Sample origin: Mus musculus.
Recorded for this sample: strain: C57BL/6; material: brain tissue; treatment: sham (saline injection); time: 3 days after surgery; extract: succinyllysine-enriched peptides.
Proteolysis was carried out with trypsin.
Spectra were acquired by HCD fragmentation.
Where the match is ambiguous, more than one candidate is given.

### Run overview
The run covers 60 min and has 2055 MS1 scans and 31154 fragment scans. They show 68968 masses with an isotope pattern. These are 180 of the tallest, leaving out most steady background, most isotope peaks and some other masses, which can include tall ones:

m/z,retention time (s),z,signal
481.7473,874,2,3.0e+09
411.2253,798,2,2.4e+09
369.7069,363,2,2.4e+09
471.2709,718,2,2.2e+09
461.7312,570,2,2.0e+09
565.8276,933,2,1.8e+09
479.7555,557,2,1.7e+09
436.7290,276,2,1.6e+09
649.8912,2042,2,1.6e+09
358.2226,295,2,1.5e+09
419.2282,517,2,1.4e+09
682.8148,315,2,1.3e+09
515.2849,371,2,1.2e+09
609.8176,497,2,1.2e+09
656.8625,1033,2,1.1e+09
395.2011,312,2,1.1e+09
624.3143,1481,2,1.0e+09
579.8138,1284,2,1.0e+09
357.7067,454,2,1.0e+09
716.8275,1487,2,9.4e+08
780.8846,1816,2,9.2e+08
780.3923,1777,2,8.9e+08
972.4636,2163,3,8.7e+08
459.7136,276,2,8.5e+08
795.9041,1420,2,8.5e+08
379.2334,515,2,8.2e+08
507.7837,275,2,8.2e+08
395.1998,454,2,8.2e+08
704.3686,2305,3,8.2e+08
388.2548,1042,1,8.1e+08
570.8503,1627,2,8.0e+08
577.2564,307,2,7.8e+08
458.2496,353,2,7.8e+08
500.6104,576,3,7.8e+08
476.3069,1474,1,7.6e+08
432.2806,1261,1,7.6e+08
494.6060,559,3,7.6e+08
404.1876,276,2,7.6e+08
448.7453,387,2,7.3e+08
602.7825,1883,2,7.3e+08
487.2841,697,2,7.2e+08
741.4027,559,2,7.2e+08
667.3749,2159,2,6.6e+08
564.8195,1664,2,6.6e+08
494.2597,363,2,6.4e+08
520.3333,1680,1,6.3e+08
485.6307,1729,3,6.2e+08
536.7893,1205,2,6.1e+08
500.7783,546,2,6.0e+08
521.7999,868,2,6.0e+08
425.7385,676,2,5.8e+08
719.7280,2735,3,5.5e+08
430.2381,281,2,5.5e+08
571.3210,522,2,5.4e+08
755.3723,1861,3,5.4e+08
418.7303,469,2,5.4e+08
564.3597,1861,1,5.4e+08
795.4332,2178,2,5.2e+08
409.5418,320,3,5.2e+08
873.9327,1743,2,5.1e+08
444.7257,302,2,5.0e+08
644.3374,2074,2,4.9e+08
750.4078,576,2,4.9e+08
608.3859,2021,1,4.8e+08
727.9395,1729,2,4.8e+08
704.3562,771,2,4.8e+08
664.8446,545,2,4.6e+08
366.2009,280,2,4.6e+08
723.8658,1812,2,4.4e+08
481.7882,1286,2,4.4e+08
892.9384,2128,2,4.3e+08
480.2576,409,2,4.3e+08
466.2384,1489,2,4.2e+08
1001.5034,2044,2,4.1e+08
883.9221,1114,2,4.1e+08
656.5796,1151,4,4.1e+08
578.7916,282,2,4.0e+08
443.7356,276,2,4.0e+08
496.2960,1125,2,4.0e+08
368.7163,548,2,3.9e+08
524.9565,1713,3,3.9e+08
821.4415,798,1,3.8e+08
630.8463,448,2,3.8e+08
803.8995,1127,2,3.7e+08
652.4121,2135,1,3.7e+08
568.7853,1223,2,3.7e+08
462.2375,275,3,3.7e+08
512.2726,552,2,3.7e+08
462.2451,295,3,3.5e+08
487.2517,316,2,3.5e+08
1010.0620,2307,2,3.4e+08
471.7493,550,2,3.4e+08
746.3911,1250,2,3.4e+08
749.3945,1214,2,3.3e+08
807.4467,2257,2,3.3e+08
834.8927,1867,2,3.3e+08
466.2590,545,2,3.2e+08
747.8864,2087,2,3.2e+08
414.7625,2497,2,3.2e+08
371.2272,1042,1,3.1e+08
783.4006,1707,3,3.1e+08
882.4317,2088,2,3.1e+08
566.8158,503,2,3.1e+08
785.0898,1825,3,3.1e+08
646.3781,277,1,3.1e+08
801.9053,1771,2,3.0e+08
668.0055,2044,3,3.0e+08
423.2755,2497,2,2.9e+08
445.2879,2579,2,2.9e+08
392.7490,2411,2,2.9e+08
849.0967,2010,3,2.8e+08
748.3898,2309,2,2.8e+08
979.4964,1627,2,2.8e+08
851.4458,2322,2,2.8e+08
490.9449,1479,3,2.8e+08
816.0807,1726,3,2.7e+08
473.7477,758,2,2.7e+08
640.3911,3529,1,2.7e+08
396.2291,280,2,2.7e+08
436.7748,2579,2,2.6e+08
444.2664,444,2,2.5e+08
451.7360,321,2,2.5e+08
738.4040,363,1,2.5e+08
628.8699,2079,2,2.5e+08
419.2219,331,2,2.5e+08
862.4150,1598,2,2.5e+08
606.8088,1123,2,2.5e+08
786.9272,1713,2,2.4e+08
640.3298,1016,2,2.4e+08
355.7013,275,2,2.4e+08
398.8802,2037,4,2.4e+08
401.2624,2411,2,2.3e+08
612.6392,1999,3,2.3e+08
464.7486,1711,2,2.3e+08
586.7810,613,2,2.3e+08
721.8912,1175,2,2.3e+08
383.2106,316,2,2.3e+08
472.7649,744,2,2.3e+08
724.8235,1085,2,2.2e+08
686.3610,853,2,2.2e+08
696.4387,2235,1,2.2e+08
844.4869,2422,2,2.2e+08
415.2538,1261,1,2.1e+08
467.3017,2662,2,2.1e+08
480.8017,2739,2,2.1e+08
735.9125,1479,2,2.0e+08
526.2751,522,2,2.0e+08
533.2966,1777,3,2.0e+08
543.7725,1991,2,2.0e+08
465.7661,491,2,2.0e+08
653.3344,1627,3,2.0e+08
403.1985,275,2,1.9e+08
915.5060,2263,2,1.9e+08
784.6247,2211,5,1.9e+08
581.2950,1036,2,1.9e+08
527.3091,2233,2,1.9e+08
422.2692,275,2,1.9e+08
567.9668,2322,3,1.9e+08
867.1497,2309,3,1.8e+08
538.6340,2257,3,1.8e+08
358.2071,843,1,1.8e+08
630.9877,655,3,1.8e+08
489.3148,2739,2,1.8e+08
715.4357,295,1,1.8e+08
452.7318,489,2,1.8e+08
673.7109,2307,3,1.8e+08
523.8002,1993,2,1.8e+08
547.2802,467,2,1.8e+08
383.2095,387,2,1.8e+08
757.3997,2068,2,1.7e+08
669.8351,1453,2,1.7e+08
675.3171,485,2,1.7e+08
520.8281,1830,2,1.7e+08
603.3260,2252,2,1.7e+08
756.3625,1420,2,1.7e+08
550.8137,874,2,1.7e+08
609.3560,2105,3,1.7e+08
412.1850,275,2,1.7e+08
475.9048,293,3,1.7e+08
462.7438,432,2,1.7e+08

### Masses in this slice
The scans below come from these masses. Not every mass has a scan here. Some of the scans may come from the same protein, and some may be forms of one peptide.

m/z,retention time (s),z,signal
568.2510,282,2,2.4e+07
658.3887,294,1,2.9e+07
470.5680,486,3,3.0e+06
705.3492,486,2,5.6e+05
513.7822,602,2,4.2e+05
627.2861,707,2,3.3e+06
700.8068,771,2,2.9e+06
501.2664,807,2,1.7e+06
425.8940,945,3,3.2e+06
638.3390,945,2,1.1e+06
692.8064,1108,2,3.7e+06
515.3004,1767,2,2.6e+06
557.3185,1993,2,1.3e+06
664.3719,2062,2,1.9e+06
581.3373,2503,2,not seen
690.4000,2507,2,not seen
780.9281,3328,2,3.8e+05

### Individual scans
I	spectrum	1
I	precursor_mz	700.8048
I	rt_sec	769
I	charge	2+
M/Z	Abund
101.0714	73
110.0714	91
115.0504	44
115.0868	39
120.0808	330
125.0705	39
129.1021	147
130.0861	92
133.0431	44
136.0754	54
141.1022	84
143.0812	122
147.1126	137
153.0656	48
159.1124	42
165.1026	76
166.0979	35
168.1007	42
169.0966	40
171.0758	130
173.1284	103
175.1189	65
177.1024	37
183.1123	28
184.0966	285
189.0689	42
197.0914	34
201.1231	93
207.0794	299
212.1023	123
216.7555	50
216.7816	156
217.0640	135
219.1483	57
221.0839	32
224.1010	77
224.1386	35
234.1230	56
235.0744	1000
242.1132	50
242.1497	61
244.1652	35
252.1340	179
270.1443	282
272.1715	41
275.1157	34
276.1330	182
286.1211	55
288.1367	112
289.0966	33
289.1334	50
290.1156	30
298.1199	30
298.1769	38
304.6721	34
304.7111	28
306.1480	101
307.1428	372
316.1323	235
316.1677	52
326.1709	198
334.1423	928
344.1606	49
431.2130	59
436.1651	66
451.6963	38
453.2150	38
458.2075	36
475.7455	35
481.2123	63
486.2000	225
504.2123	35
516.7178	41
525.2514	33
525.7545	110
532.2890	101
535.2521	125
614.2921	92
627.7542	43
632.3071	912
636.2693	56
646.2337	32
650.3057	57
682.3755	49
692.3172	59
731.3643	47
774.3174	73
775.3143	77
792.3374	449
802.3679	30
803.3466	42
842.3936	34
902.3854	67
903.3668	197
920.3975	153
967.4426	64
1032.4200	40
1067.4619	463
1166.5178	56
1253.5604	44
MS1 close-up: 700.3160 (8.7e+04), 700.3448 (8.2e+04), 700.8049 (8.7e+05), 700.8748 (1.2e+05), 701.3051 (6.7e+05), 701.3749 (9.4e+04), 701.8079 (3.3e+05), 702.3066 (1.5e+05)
What it could be:
  M(ox)SVFQC(cam)PK(succ)C(cam)K | highly likely
Interpreted peaks: imm Q 101.0714; imm F 120.0808; y1-H2O 129.1021; y1-NH3 130.0861; imm C(cam) 133.0431; y1 147.1126; b2-CH4SO 171.0758; a2 207.0794; b2-H2O 217.0640; b2 235.0744; b3-CH4SO 270.1443; internal FQ 276.1330; internal QC(cam) 289.0966; y2-H2O 289.1334; y2-NH3 290.1156; internal PK(succ)-CO 298.1769; a3 306.1480; y2 307.1428; b3-H2O 316.1323; internal PK(succ) 326.1709; b3 334.1423; internal FQC(cam) 436.1651; a4 453.2150; b4 481.2123; internal C(cam)PK(succ) 486.2000; y3 535.2521; y4-H2O 614.2921; b9²⁺ 627.7542; y4 632.3071; internal C(cam)PK(succ)C(cam) 646.2337; y5-NH3 775.3143; y5 792.3374; y6-NH3 903.3668; y6 920.3975; y7 1067.4619; y9 1253.5604

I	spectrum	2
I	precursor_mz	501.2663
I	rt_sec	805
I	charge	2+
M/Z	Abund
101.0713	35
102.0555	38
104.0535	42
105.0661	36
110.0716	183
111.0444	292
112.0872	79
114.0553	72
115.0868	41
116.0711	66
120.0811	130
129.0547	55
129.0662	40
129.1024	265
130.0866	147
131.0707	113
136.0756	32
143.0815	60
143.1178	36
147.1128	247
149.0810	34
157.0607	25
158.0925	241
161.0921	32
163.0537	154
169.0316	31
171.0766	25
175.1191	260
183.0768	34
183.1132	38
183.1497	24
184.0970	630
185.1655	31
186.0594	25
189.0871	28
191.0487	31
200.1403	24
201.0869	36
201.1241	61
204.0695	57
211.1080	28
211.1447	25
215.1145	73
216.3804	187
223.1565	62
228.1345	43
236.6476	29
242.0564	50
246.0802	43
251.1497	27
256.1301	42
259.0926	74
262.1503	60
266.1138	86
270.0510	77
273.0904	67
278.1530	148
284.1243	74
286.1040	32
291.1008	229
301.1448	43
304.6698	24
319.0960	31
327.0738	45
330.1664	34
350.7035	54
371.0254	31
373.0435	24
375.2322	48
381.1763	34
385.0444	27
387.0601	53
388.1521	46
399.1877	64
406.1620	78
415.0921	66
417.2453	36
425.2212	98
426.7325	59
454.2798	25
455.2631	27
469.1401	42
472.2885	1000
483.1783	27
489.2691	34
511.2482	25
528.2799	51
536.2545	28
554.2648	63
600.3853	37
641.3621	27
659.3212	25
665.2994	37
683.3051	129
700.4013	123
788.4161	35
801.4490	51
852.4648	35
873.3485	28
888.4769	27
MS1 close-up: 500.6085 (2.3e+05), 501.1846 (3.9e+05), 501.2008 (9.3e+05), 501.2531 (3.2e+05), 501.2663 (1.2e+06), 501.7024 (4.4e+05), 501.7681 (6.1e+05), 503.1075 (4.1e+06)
What it could be:
  (ac)-ASTK(succ)PLSR | almost certain
Interpreted peaks: imm R-NH3 112.0872; b1 114.0553; y1-NH3 158.0925; y1 175.1191; b2-H2O 183.0768; b2 201.0869; y4-NH3²⁺ 228.1345; y4²⁺ 236.6476; y2 262.1503; b3-H2O 284.1243; y5²⁺ 350.7035; y3 375.2322; y4-H2O 454.2798; y4-NH3 455.2631; y4 472.2885; y5 700.4013; y6 801.4490; y7 888.4769

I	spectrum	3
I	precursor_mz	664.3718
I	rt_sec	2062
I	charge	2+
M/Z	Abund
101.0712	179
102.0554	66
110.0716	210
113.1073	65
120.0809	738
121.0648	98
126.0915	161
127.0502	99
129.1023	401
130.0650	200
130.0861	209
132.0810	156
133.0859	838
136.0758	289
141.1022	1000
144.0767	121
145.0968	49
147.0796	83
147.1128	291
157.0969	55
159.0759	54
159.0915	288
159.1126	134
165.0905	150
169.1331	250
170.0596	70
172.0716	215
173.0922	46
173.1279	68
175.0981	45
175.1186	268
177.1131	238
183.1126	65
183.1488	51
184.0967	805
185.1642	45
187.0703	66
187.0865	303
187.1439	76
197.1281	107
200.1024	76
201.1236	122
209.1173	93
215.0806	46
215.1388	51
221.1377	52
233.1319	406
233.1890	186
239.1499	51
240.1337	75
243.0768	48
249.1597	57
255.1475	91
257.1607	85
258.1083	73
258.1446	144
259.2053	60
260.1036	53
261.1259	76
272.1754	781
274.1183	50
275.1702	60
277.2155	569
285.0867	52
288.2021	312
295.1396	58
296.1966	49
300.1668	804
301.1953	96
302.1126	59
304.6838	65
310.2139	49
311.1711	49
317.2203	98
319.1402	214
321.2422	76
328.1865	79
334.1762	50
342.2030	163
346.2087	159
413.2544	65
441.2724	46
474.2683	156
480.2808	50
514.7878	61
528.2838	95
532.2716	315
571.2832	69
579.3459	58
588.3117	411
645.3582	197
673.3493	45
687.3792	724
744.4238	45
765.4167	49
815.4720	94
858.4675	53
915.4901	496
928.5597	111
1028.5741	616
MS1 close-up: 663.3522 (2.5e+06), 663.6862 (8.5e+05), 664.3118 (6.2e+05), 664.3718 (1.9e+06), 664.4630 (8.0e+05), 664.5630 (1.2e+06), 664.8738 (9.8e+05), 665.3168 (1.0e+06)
What it could be:
  LWLK(succ)VNGELR | almost certain
Interpreted peaks: imm E 102.0554; imm W 159.0915; y1 175.1186; a2 272.1754; y2 288.2021; b2 300.1668; b3 413.2544; internal LK(succ)V 441.2724; y4 474.2683; y8²⁺ 514.7878; internal WLK(succ) 528.2838; y5-NH3 571.2832; y5 588.3117; y6 687.3792; y7 915.4901; y8 1028.5741

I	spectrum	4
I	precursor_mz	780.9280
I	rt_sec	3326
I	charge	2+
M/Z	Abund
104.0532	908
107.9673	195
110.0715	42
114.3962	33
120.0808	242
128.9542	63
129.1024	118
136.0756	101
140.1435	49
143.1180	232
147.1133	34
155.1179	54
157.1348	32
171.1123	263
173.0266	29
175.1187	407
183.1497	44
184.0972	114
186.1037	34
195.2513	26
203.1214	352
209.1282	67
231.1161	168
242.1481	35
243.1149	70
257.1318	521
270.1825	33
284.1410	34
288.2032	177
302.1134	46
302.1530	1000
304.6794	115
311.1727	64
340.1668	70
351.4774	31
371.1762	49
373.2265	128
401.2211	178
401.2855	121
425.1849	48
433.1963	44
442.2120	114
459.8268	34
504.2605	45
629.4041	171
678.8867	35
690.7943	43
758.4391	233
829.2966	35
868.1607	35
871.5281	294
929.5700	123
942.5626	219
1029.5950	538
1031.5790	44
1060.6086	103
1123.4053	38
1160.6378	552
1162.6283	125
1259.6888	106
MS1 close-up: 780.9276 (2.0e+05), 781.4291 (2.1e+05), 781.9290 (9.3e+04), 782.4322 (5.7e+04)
What it could be:
  GLMVMSAIEK(succ)LLR | almost certain
Interpreted peaks: imm M 104.0532; a2 143.1180; b2 171.1123; y1 175.1187; internal MV-CO 203.1214; internal MV 231.1161; b3-H2O 284.1410; y2 288.2032; b3 302.1530; a4 373.2265; b4 401.2211; y3 401.2855; y4 629.4041; y5 758.4391; y6 871.5281; y7 942.5626; y8 1029.5950; y9 1160.6378; y10 1259.6888

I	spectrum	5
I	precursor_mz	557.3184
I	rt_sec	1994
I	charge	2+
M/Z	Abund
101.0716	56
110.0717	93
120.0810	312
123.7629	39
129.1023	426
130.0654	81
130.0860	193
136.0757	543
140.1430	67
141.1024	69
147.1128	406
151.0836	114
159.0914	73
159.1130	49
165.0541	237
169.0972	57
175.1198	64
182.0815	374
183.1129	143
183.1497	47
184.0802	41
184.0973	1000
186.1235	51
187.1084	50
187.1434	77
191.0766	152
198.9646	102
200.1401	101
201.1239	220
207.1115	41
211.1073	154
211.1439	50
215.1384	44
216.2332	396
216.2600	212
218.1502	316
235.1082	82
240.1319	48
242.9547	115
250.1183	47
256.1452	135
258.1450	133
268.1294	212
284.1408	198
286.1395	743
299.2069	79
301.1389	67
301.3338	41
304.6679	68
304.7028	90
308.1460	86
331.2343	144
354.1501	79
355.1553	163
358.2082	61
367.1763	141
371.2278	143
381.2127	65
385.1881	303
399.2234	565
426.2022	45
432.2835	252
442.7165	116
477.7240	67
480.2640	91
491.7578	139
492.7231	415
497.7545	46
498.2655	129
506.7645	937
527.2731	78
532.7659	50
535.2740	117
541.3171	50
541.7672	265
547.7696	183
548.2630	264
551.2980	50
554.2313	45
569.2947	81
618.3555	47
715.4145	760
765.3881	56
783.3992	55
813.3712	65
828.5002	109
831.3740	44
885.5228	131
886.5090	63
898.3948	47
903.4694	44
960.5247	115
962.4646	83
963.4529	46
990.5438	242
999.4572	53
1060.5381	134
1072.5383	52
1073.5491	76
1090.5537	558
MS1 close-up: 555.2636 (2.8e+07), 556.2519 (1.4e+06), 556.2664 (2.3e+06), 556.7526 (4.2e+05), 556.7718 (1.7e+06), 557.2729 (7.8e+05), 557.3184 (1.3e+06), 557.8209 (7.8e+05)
What it could be:
  K(succ)GLPWTLAK | almost certain
Interpreted peaks: y1-H2O 129.1023; y1-NH3 130.0860; y1 147.1128; imm W 159.0914; y2-H2O 200.1401; a1 201.1239; y2 218.1502; b4-NH3²⁺ 240.1319; a2 258.1450; b2-H2O 268.1294; b2 286.1395; y3 331.2343; y6²⁺ 358.2082; internal PWT-H2O 367.1763; a3 371.2278; b3-H2O 381.2127; internal PWT 385.1881; b3 399.2234; y4 432.2835; y5 618.3555; y6 715.4145; b6-H2O 765.3881; b6 783.3992; y7 828.5002; y8 885.5228

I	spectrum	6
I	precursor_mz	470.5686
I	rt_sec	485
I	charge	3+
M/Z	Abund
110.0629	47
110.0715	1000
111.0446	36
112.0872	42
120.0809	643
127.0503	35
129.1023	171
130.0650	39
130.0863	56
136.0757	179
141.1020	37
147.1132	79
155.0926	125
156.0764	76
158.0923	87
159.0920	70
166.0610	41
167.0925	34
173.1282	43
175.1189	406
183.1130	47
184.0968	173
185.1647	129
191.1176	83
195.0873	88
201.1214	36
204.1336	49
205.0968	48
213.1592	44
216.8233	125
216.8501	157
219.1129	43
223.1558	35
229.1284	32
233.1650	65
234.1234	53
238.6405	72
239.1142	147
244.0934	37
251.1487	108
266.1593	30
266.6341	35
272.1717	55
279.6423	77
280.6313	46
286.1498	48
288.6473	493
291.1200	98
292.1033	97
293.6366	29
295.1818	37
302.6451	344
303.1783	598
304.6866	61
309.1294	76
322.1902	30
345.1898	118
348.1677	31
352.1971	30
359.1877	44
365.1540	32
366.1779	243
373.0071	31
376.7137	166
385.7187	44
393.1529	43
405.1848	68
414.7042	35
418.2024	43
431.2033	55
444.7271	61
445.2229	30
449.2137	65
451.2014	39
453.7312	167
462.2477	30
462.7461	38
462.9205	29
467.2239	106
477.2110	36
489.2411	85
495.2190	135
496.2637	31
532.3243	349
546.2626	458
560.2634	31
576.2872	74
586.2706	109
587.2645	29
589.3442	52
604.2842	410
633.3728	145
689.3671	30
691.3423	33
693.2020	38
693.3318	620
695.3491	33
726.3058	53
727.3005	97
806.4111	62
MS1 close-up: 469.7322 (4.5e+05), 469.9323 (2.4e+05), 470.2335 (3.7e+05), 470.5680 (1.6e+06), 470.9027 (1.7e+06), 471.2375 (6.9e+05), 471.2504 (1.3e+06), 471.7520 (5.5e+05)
What it could be:
  HK(succ)THIFGADGAR | almost certain
Interpreted peaks: imm H 110.0715; imm R-NH3 112.0872; imm F 120.0809; y1-NH3 158.0923; y1 175.1189; internal FG 205.0968; internal HI-CO 223.1558; y2-NH3 229.1284; internal TH 239.1142; internal GAD 244.0934; internal HI 251.1487; y3-NH3 286.1498; b4-H2O²⁺ 293.6366; b4²⁺ 302.6451; y3 303.1783; b2-H2O 348.1677; internal THI 352.1971; b5²⁺ 359.1877; b2 366.1779; y4 418.2024; b3-H2O 449.2137; b3 467.2239; y5 489.2411; y6 546.2626; a4 576.2872; b4-H2O 586.2706; b4 604.2842; y7 693.3318; y8 806.4111

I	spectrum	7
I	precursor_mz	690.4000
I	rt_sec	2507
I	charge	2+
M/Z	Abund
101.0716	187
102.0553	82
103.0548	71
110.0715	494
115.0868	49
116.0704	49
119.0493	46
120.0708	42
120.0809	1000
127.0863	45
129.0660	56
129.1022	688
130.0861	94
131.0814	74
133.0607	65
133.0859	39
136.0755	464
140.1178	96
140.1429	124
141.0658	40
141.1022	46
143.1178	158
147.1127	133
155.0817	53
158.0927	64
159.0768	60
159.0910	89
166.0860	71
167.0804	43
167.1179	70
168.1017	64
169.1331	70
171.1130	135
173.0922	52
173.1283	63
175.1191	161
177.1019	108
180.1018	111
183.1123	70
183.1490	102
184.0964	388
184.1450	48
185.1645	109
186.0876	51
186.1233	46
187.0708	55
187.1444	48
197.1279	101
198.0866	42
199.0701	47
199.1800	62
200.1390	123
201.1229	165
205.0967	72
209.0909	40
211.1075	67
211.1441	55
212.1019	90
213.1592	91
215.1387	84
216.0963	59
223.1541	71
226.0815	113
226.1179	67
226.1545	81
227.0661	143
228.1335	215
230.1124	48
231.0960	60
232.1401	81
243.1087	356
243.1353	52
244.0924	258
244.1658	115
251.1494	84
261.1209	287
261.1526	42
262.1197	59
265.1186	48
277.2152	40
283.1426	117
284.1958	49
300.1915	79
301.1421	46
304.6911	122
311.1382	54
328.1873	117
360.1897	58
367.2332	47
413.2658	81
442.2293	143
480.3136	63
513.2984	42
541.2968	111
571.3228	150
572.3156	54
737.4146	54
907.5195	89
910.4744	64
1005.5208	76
What it could be:
  K(succ)VNVPVLGLVQN | about even
Interpreted peaks: imm Q 101.0716; y1 133.0607; a1 201.1229; y2-H2O 243.1087; y2-NH3 244.0924; y2 261.1209; a2 300.1915; b2 328.1873; y3 360.1897; b3 442.2293; b4 541.2968; b6 737.4146; b8 907.5195

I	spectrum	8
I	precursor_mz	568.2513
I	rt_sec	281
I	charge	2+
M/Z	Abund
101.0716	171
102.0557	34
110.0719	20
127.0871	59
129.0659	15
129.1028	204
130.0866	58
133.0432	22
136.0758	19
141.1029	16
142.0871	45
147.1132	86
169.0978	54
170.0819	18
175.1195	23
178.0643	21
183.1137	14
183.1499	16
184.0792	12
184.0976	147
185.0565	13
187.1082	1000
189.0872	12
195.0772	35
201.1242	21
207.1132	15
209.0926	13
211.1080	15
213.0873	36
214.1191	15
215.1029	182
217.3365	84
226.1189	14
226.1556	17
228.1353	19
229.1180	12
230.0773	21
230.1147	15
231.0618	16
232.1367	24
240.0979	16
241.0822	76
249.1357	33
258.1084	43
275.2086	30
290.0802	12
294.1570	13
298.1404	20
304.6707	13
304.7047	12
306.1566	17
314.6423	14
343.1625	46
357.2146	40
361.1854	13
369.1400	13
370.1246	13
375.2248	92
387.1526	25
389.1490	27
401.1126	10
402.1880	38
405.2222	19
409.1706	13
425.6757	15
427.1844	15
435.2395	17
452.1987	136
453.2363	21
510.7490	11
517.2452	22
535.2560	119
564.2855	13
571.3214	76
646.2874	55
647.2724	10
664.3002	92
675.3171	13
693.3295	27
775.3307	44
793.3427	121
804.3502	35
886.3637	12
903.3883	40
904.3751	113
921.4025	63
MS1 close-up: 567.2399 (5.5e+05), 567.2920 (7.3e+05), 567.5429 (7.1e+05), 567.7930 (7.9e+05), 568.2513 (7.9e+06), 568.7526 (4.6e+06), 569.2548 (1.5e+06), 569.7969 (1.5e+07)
What it could be:
  DVQEEC(cam)K(succ)K | almost certain
Interpreted peaks: imm Q 101.0716; imm E 102.0557; y1-H2O 129.1028; y1-NH3 130.0866; imm C(cam) 133.0432; y1 147.1132; a2 187.1082; b2 215.1029; internal VQ 228.1353; internal QE-CO 230.1147; internal QE-H2O 240.0979; internal QE 258.1084; internal EC(cam) 290.0802; b3 343.1625; y2-H2O 357.2146; internal QEE-H2O 369.1400; y2 375.2248; internal QEE 387.1526; internal C(cam)K(succ) 389.1490; y6-H2O²⁺ 452.1987; y3-H2O 517.2452; y3 535.2560; y4-H2O 646.2874; y4-NH3 647.2724; y4 664.3002; y5-H2O 775.3307; y5 793.3427; y6-H2O 903.3883; y6-NH3 904.3751; y6 921.4025

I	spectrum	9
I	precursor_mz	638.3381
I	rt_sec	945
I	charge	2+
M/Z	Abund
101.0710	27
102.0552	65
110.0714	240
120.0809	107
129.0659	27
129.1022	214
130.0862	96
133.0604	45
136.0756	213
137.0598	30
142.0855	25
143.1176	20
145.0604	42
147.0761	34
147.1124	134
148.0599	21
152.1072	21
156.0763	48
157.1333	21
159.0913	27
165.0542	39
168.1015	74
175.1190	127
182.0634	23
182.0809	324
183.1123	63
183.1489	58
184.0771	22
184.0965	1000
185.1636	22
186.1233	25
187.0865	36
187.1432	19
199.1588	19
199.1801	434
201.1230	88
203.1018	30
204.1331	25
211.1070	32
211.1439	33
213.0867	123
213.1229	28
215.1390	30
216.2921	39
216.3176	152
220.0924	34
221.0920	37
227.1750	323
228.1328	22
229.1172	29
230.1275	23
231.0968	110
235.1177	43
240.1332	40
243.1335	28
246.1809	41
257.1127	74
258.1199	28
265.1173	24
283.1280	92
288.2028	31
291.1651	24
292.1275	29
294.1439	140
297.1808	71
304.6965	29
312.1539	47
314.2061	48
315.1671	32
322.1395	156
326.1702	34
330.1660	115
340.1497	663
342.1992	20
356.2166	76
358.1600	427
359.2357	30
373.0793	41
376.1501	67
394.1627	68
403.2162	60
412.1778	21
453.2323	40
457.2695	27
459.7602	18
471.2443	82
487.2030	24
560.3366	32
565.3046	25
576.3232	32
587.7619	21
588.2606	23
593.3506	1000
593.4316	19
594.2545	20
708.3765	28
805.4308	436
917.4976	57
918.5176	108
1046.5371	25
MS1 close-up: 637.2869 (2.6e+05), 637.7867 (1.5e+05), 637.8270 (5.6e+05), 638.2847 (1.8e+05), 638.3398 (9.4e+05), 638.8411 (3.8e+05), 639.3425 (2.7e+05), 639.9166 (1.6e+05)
What it could be:
  EK(succ)IPDPHALR | almost certain
Interpreted peaks: a1 102.0552; imm H 110.0714; y1 175.1190; y2 288.2028; y5²⁺ 297.1808; internal IPD 326.1702; a2 330.1660; b2-H2O 340.1497; b2 358.1600; y3 359.2357; y7²⁺ 403.2162; b3-H2O 453.2323; y8²⁺ 459.7602; b3 471.2443; y9-NH3²⁺ 565.3046; y5-NH3 576.3232; y5 593.3506; y6 708.3765; y7 805.4308; y8 918.5176

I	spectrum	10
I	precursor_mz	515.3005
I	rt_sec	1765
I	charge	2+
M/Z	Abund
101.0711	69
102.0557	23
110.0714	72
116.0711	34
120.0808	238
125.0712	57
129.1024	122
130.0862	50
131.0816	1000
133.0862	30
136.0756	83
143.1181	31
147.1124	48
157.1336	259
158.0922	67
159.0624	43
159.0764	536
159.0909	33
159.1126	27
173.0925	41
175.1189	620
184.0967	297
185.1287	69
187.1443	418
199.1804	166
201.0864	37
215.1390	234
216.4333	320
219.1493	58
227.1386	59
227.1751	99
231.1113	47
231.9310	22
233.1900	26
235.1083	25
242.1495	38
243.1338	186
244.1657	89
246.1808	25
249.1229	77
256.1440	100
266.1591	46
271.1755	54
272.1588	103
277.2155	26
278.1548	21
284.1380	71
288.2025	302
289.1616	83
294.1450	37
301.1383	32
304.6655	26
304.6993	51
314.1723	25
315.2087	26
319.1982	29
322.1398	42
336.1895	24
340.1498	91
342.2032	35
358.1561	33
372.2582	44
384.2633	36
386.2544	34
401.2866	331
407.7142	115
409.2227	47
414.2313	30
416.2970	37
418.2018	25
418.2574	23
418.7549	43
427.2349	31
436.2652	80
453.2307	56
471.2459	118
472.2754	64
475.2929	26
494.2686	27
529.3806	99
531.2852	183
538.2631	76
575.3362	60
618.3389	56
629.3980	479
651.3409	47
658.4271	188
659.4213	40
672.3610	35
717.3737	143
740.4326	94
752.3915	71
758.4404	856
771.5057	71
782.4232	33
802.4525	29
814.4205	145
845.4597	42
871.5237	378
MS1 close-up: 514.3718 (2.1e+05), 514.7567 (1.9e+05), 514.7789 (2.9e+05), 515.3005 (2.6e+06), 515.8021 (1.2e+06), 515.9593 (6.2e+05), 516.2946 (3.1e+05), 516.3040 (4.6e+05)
Relative to scan 4, the neutral mass is about 531.25 Da lighter. The peaks in common include scan 4's y1, y2, y3, y4, y5 and y6.
What it could be:
  SAIEK(succ)LLR | highly likely
Interpreted peaks: imm E 102.0557; a2 131.0816; internal AI-CO 157.1336; y1-NH3 158.0922; b2 159.0764; y1 175.1189; internal AI 185.1287; internal LL-CO 199.1804; internal IE-CO 215.1390; internal LL 227.1751; internal IE 243.1338; a3 244.1657; y2-NH3 271.1755; b3 272.1588; y2 288.2025; internal AIE 314.1723; internal K(succ)L 342.2032; y3-NH3 384.2633; y3 401.2866; y6²⁺ 436.2652; internal IEK(succ)-H2O 453.2307; internal IEK(succ) 471.2459; y4 629.3980; y5-H2O 740.4326; y5 758.4404; y6 871.5237

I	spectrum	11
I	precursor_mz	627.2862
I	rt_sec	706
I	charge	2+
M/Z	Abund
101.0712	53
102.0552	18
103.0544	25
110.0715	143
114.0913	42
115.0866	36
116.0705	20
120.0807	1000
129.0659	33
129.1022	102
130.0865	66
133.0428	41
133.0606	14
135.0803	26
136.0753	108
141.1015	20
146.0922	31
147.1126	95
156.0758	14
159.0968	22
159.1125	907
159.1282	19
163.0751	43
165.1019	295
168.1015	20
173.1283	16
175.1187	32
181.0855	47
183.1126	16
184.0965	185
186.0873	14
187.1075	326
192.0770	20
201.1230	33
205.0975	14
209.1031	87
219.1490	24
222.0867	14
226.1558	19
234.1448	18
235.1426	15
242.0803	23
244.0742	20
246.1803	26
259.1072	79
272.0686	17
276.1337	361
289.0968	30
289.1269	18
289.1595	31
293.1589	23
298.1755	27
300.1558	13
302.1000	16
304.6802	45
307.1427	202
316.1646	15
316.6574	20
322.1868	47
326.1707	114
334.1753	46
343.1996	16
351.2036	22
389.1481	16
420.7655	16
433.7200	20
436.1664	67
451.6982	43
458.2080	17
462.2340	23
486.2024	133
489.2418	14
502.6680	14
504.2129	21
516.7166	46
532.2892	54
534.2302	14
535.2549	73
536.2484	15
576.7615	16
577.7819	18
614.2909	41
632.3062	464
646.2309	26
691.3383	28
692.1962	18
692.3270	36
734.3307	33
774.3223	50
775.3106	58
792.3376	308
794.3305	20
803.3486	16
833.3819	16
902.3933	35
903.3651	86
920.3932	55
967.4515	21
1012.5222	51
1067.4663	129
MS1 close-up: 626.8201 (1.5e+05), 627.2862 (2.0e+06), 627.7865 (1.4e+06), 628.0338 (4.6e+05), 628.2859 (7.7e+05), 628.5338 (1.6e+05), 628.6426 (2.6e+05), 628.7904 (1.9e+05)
Relative to scan 1, this peptide measures about 147.04 Da lighter. Recurring here: that scan's y1, y2, y3, y4, y5, y6 and y7. Shifted by that mass: that scan's b3 to 187.1075 (b2 here), b4 to 334.1753 (b3 here).
What it could be:
  SVFQC(cam)PK(succ)C(cam)K | highly likely
Interpreted peaks: imm Q 101.0712; imm F 120.0807; y1-H2O 129.1022; y1-NH3 130.0865; imm C(cam) 133.0428; y1 147.1126; a2 159.1125; b2 187.1075; internal FQ 276.1337; internal QC(cam) 289.0968; internal PK(succ)-CO 298.1755; y2 307.1427; b3-H2O 316.1646; y4²⁺ 316.6574; internal PK(succ) 326.1707; b3 334.1753; internal K(succ)C(cam) 389.1481; internal FQC(cam) 436.1664; b4 462.2340; internal C(cam)PK(succ) 486.2024; y7²⁺ 534.2302; y3 535.2549; y4 632.3062; internal C(cam)PK(succ)C(cam) 646.2309; y5-NH3 775.3106; y5 792.3376; y6-NH3 903.3651; y6 920.3932; y7 1067.4663

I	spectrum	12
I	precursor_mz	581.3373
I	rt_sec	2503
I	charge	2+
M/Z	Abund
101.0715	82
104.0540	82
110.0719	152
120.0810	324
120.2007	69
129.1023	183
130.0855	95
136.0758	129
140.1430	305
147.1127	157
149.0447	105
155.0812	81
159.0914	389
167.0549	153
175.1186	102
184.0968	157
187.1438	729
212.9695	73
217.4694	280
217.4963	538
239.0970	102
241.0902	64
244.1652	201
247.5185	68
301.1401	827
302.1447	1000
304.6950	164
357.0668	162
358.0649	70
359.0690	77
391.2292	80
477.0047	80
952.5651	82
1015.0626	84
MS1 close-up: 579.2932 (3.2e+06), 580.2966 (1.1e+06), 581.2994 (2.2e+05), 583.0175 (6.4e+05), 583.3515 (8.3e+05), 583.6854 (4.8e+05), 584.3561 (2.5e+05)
What it could be: unidentified

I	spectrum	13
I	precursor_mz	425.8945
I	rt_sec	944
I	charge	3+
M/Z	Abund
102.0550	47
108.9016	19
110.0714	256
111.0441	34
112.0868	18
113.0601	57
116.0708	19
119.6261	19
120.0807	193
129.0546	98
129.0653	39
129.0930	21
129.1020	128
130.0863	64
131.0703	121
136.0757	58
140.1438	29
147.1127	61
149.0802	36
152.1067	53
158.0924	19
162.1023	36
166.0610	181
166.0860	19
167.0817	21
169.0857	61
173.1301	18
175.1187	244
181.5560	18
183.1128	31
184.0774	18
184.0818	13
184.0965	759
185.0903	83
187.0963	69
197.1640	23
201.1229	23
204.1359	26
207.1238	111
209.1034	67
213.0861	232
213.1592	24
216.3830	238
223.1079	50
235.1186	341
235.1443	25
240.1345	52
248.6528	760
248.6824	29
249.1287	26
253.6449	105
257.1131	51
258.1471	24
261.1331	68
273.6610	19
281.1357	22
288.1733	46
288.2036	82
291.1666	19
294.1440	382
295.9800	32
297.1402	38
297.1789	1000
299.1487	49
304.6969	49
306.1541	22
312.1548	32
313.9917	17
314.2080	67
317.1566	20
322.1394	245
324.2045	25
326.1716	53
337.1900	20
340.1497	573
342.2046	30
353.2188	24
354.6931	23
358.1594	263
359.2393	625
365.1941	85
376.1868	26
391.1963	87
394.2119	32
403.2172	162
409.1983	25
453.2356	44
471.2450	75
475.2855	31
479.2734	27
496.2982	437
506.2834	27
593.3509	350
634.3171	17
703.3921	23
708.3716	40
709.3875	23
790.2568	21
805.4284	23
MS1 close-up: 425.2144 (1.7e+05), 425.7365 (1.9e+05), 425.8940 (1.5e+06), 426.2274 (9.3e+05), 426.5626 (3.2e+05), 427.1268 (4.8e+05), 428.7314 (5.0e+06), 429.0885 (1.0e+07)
Same neutral mass as scan 9, in a different charge state and at about the same time. Recurring here: that scan's y1, y2, y3, y5, y5²⁺, y6, y7 and y7²⁺.
What it could be:
  EK(succ)IPDPHALR | almost certain
Interpreted peaks: a1 102.0550; imm H 110.0714; imm R-NH3 112.0868; y1-NH3 158.0924; y1 175.1187; internal PD-CO 185.0903; internal PH-CO 207.1238; internal HA 209.1034; internal PD 213.0861; internal PH 235.1186; y4²⁺ 248.6528; y2 288.2036; y5²⁺ 297.1789; internal PHA 306.1541; internal K(succ)I-CO 314.2080; internal IPD 326.1716; b2-H2O 340.1497; internal K(succ)I 342.2046; y6²⁺ 354.6931; b2 358.1594; y3 359.2393; y7-H2O²⁺ 394.2119; y7²⁺ 403.2172; b3-H2O 453.2356; b3 471.2450; y4-NH3 479.2734; y4 496.2982; y5 593.3509; y6 708.3716; y7 805.4284

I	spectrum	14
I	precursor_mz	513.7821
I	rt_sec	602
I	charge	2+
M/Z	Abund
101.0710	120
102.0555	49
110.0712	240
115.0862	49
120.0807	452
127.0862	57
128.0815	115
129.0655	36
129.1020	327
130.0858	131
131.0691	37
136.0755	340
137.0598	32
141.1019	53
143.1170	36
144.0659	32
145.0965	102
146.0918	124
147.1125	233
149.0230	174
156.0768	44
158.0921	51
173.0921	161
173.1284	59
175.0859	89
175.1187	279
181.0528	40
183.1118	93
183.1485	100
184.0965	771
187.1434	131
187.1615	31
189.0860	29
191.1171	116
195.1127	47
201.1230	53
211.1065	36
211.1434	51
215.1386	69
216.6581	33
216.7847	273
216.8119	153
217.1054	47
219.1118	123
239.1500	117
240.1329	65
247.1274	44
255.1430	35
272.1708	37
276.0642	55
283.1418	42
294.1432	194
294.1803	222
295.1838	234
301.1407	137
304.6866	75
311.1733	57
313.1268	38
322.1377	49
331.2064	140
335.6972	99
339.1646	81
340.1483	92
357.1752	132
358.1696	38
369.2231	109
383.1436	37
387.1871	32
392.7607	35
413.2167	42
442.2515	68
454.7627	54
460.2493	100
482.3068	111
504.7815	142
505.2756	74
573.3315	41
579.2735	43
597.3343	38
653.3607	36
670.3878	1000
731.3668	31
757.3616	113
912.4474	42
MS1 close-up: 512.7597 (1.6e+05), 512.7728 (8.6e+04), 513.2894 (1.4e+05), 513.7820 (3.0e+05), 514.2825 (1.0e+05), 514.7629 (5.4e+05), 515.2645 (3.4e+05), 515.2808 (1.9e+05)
What it could be:
  QK(succ)PIEGVR | almost certain
Interpreted peaks: a1 101.0710; imm E 102.0555; y1-NH3 158.0921; y1 175.1187; y3 331.2064; y6²⁺ 335.6972; b2-H2O 339.1646; b2-NH3 340.1483; b2 357.1752; y4 460.2493; parent-H2O²⁺ 504.7815; parent-NH3²⁺ 505.2756; y5 573.3315; y6-NH3 653.3607; y6 670.3878
Probable co-eluting peptide: TAVC(cam)DIPPR, charge 2, m/z 514.76; its peaks: b2 173.0921; y2 272.1708; y3 369.2231; y4 482.3068; y5 597.3343; y6 757.3616

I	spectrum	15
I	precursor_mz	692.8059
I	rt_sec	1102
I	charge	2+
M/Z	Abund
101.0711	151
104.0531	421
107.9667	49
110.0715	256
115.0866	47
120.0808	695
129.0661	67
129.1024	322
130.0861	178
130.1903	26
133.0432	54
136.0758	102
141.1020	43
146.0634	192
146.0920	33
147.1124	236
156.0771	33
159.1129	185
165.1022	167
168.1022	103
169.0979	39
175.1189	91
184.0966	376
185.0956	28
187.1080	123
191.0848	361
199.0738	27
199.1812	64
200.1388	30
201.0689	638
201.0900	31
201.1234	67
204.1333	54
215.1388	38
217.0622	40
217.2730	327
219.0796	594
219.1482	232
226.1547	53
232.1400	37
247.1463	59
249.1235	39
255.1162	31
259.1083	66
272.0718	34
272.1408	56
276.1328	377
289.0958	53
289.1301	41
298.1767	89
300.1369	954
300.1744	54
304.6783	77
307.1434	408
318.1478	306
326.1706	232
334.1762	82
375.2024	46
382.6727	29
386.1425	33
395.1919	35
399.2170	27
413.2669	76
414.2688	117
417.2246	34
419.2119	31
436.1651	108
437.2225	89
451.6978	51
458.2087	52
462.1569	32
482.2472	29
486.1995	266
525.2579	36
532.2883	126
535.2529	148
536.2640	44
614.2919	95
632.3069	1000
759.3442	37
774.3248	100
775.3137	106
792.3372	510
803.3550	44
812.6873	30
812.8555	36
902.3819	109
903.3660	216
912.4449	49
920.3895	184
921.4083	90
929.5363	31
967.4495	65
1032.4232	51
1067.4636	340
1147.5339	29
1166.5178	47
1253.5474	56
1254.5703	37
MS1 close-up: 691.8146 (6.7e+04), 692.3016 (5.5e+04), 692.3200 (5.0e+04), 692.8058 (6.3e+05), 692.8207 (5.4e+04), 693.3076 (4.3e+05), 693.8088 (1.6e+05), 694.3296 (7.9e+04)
Compared with scan 1, the neutral mass is about 16.00 Da lighter. The peaks in common include scan 1's y1, y2, y3, y4, y5, y6 and y7. Shifted by that mass: scan 1's b2 to 219.0796, b3 to 318.1478.
What it could be:
  MSVFQC(cam)PK(succ)C(cam)K | highly likely
Interpreted peaks: imm Q 101.0711; imm M 104.0531; imm F 120.0808; y1-H2O 129.1024; y1-NH3 130.0861; imm C(cam) 133.0432; y1 147.1124; internal SV-CO 159.1129; internal SV-H2O 169.0979; internal SV 187.1080; a2 191.0848; b2-H2O 201.0689; b2 219.0796; internal VF-CO 219.1482; internal VF 247.1463; internal FQ 276.1328; internal QC(cam) 289.0958; y2-H2O 289.1301; internal PK(succ)-CO 298.1767; b3-H2O 300.1369; y2 307.1434; b3 318.1478; internal PK(succ) 326.1706; internal SVF 334.1762; internal VFQ 375.2024; internal FQC(cam) 436.1651; internal C(cam)PK(succ) 486.1995; y3 535.2529; y4-H2O 614.2919; y4 632.3069; y5-NH3 775.3137; y5 792.3372; y6-NH3 903.3660; y6 920.3895; y7 1067.4636

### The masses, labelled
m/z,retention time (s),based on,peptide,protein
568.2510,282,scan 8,DVQEEC(cam)K(succ)K,Fahd1
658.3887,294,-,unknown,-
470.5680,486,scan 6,HK(succ)THIFGADGAR,Nubpl
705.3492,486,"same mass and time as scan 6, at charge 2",HK(succ)THIFGADGAR,Nubpl
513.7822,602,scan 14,QK(succ)PIEGVR,Nubpl
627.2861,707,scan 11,SVFQC(cam)PK(succ)C(cam)K,Nubpl
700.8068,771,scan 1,M(ox)SVFQC(cam)PK(succ)C(cam)K,Nubpl
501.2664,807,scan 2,(ac)-ASTK(succ)PLSR,Fahd1
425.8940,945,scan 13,EK(succ)IPDPHALR,Fahd1
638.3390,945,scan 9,EK(succ)IPDPHALR,Fahd1
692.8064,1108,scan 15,MSVFQC(cam)PK(succ)C(cam)K,Nubpl
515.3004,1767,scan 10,SAIEK(succ)LLR,Nubpl
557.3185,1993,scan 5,K(succ)GLPWTLAK,Fahd1
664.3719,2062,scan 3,LWLK(succ)VNGELR,Fahd1
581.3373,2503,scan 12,unknown,-
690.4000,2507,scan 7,K(succ)VNVPVLGLVQN (only a guess),"Nubpl, if the peptide is right"
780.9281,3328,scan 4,GLMVMSAIEK(succ)LLR,Nubpl

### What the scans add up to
- Scans 1, 4, 6, 10, 11, 14 and 15: 6 peptides of Iron-sulfur cluster transfer protein NUBPL (Nubpl, Q9CWD8). These scans cover residues 60-67, 158-170 and 239-260 of its 319 residues. Scan 7 may belong here too.
- Scans 2, 3, 5, 8, 9 and 13: 5 peptides of Oxaloacetate tautomerase FAHD1, mitochondrial (Fahd1, Q8R0F8). These scans cover residues 2-9, 104-120 and 135-154 of its 221 residues.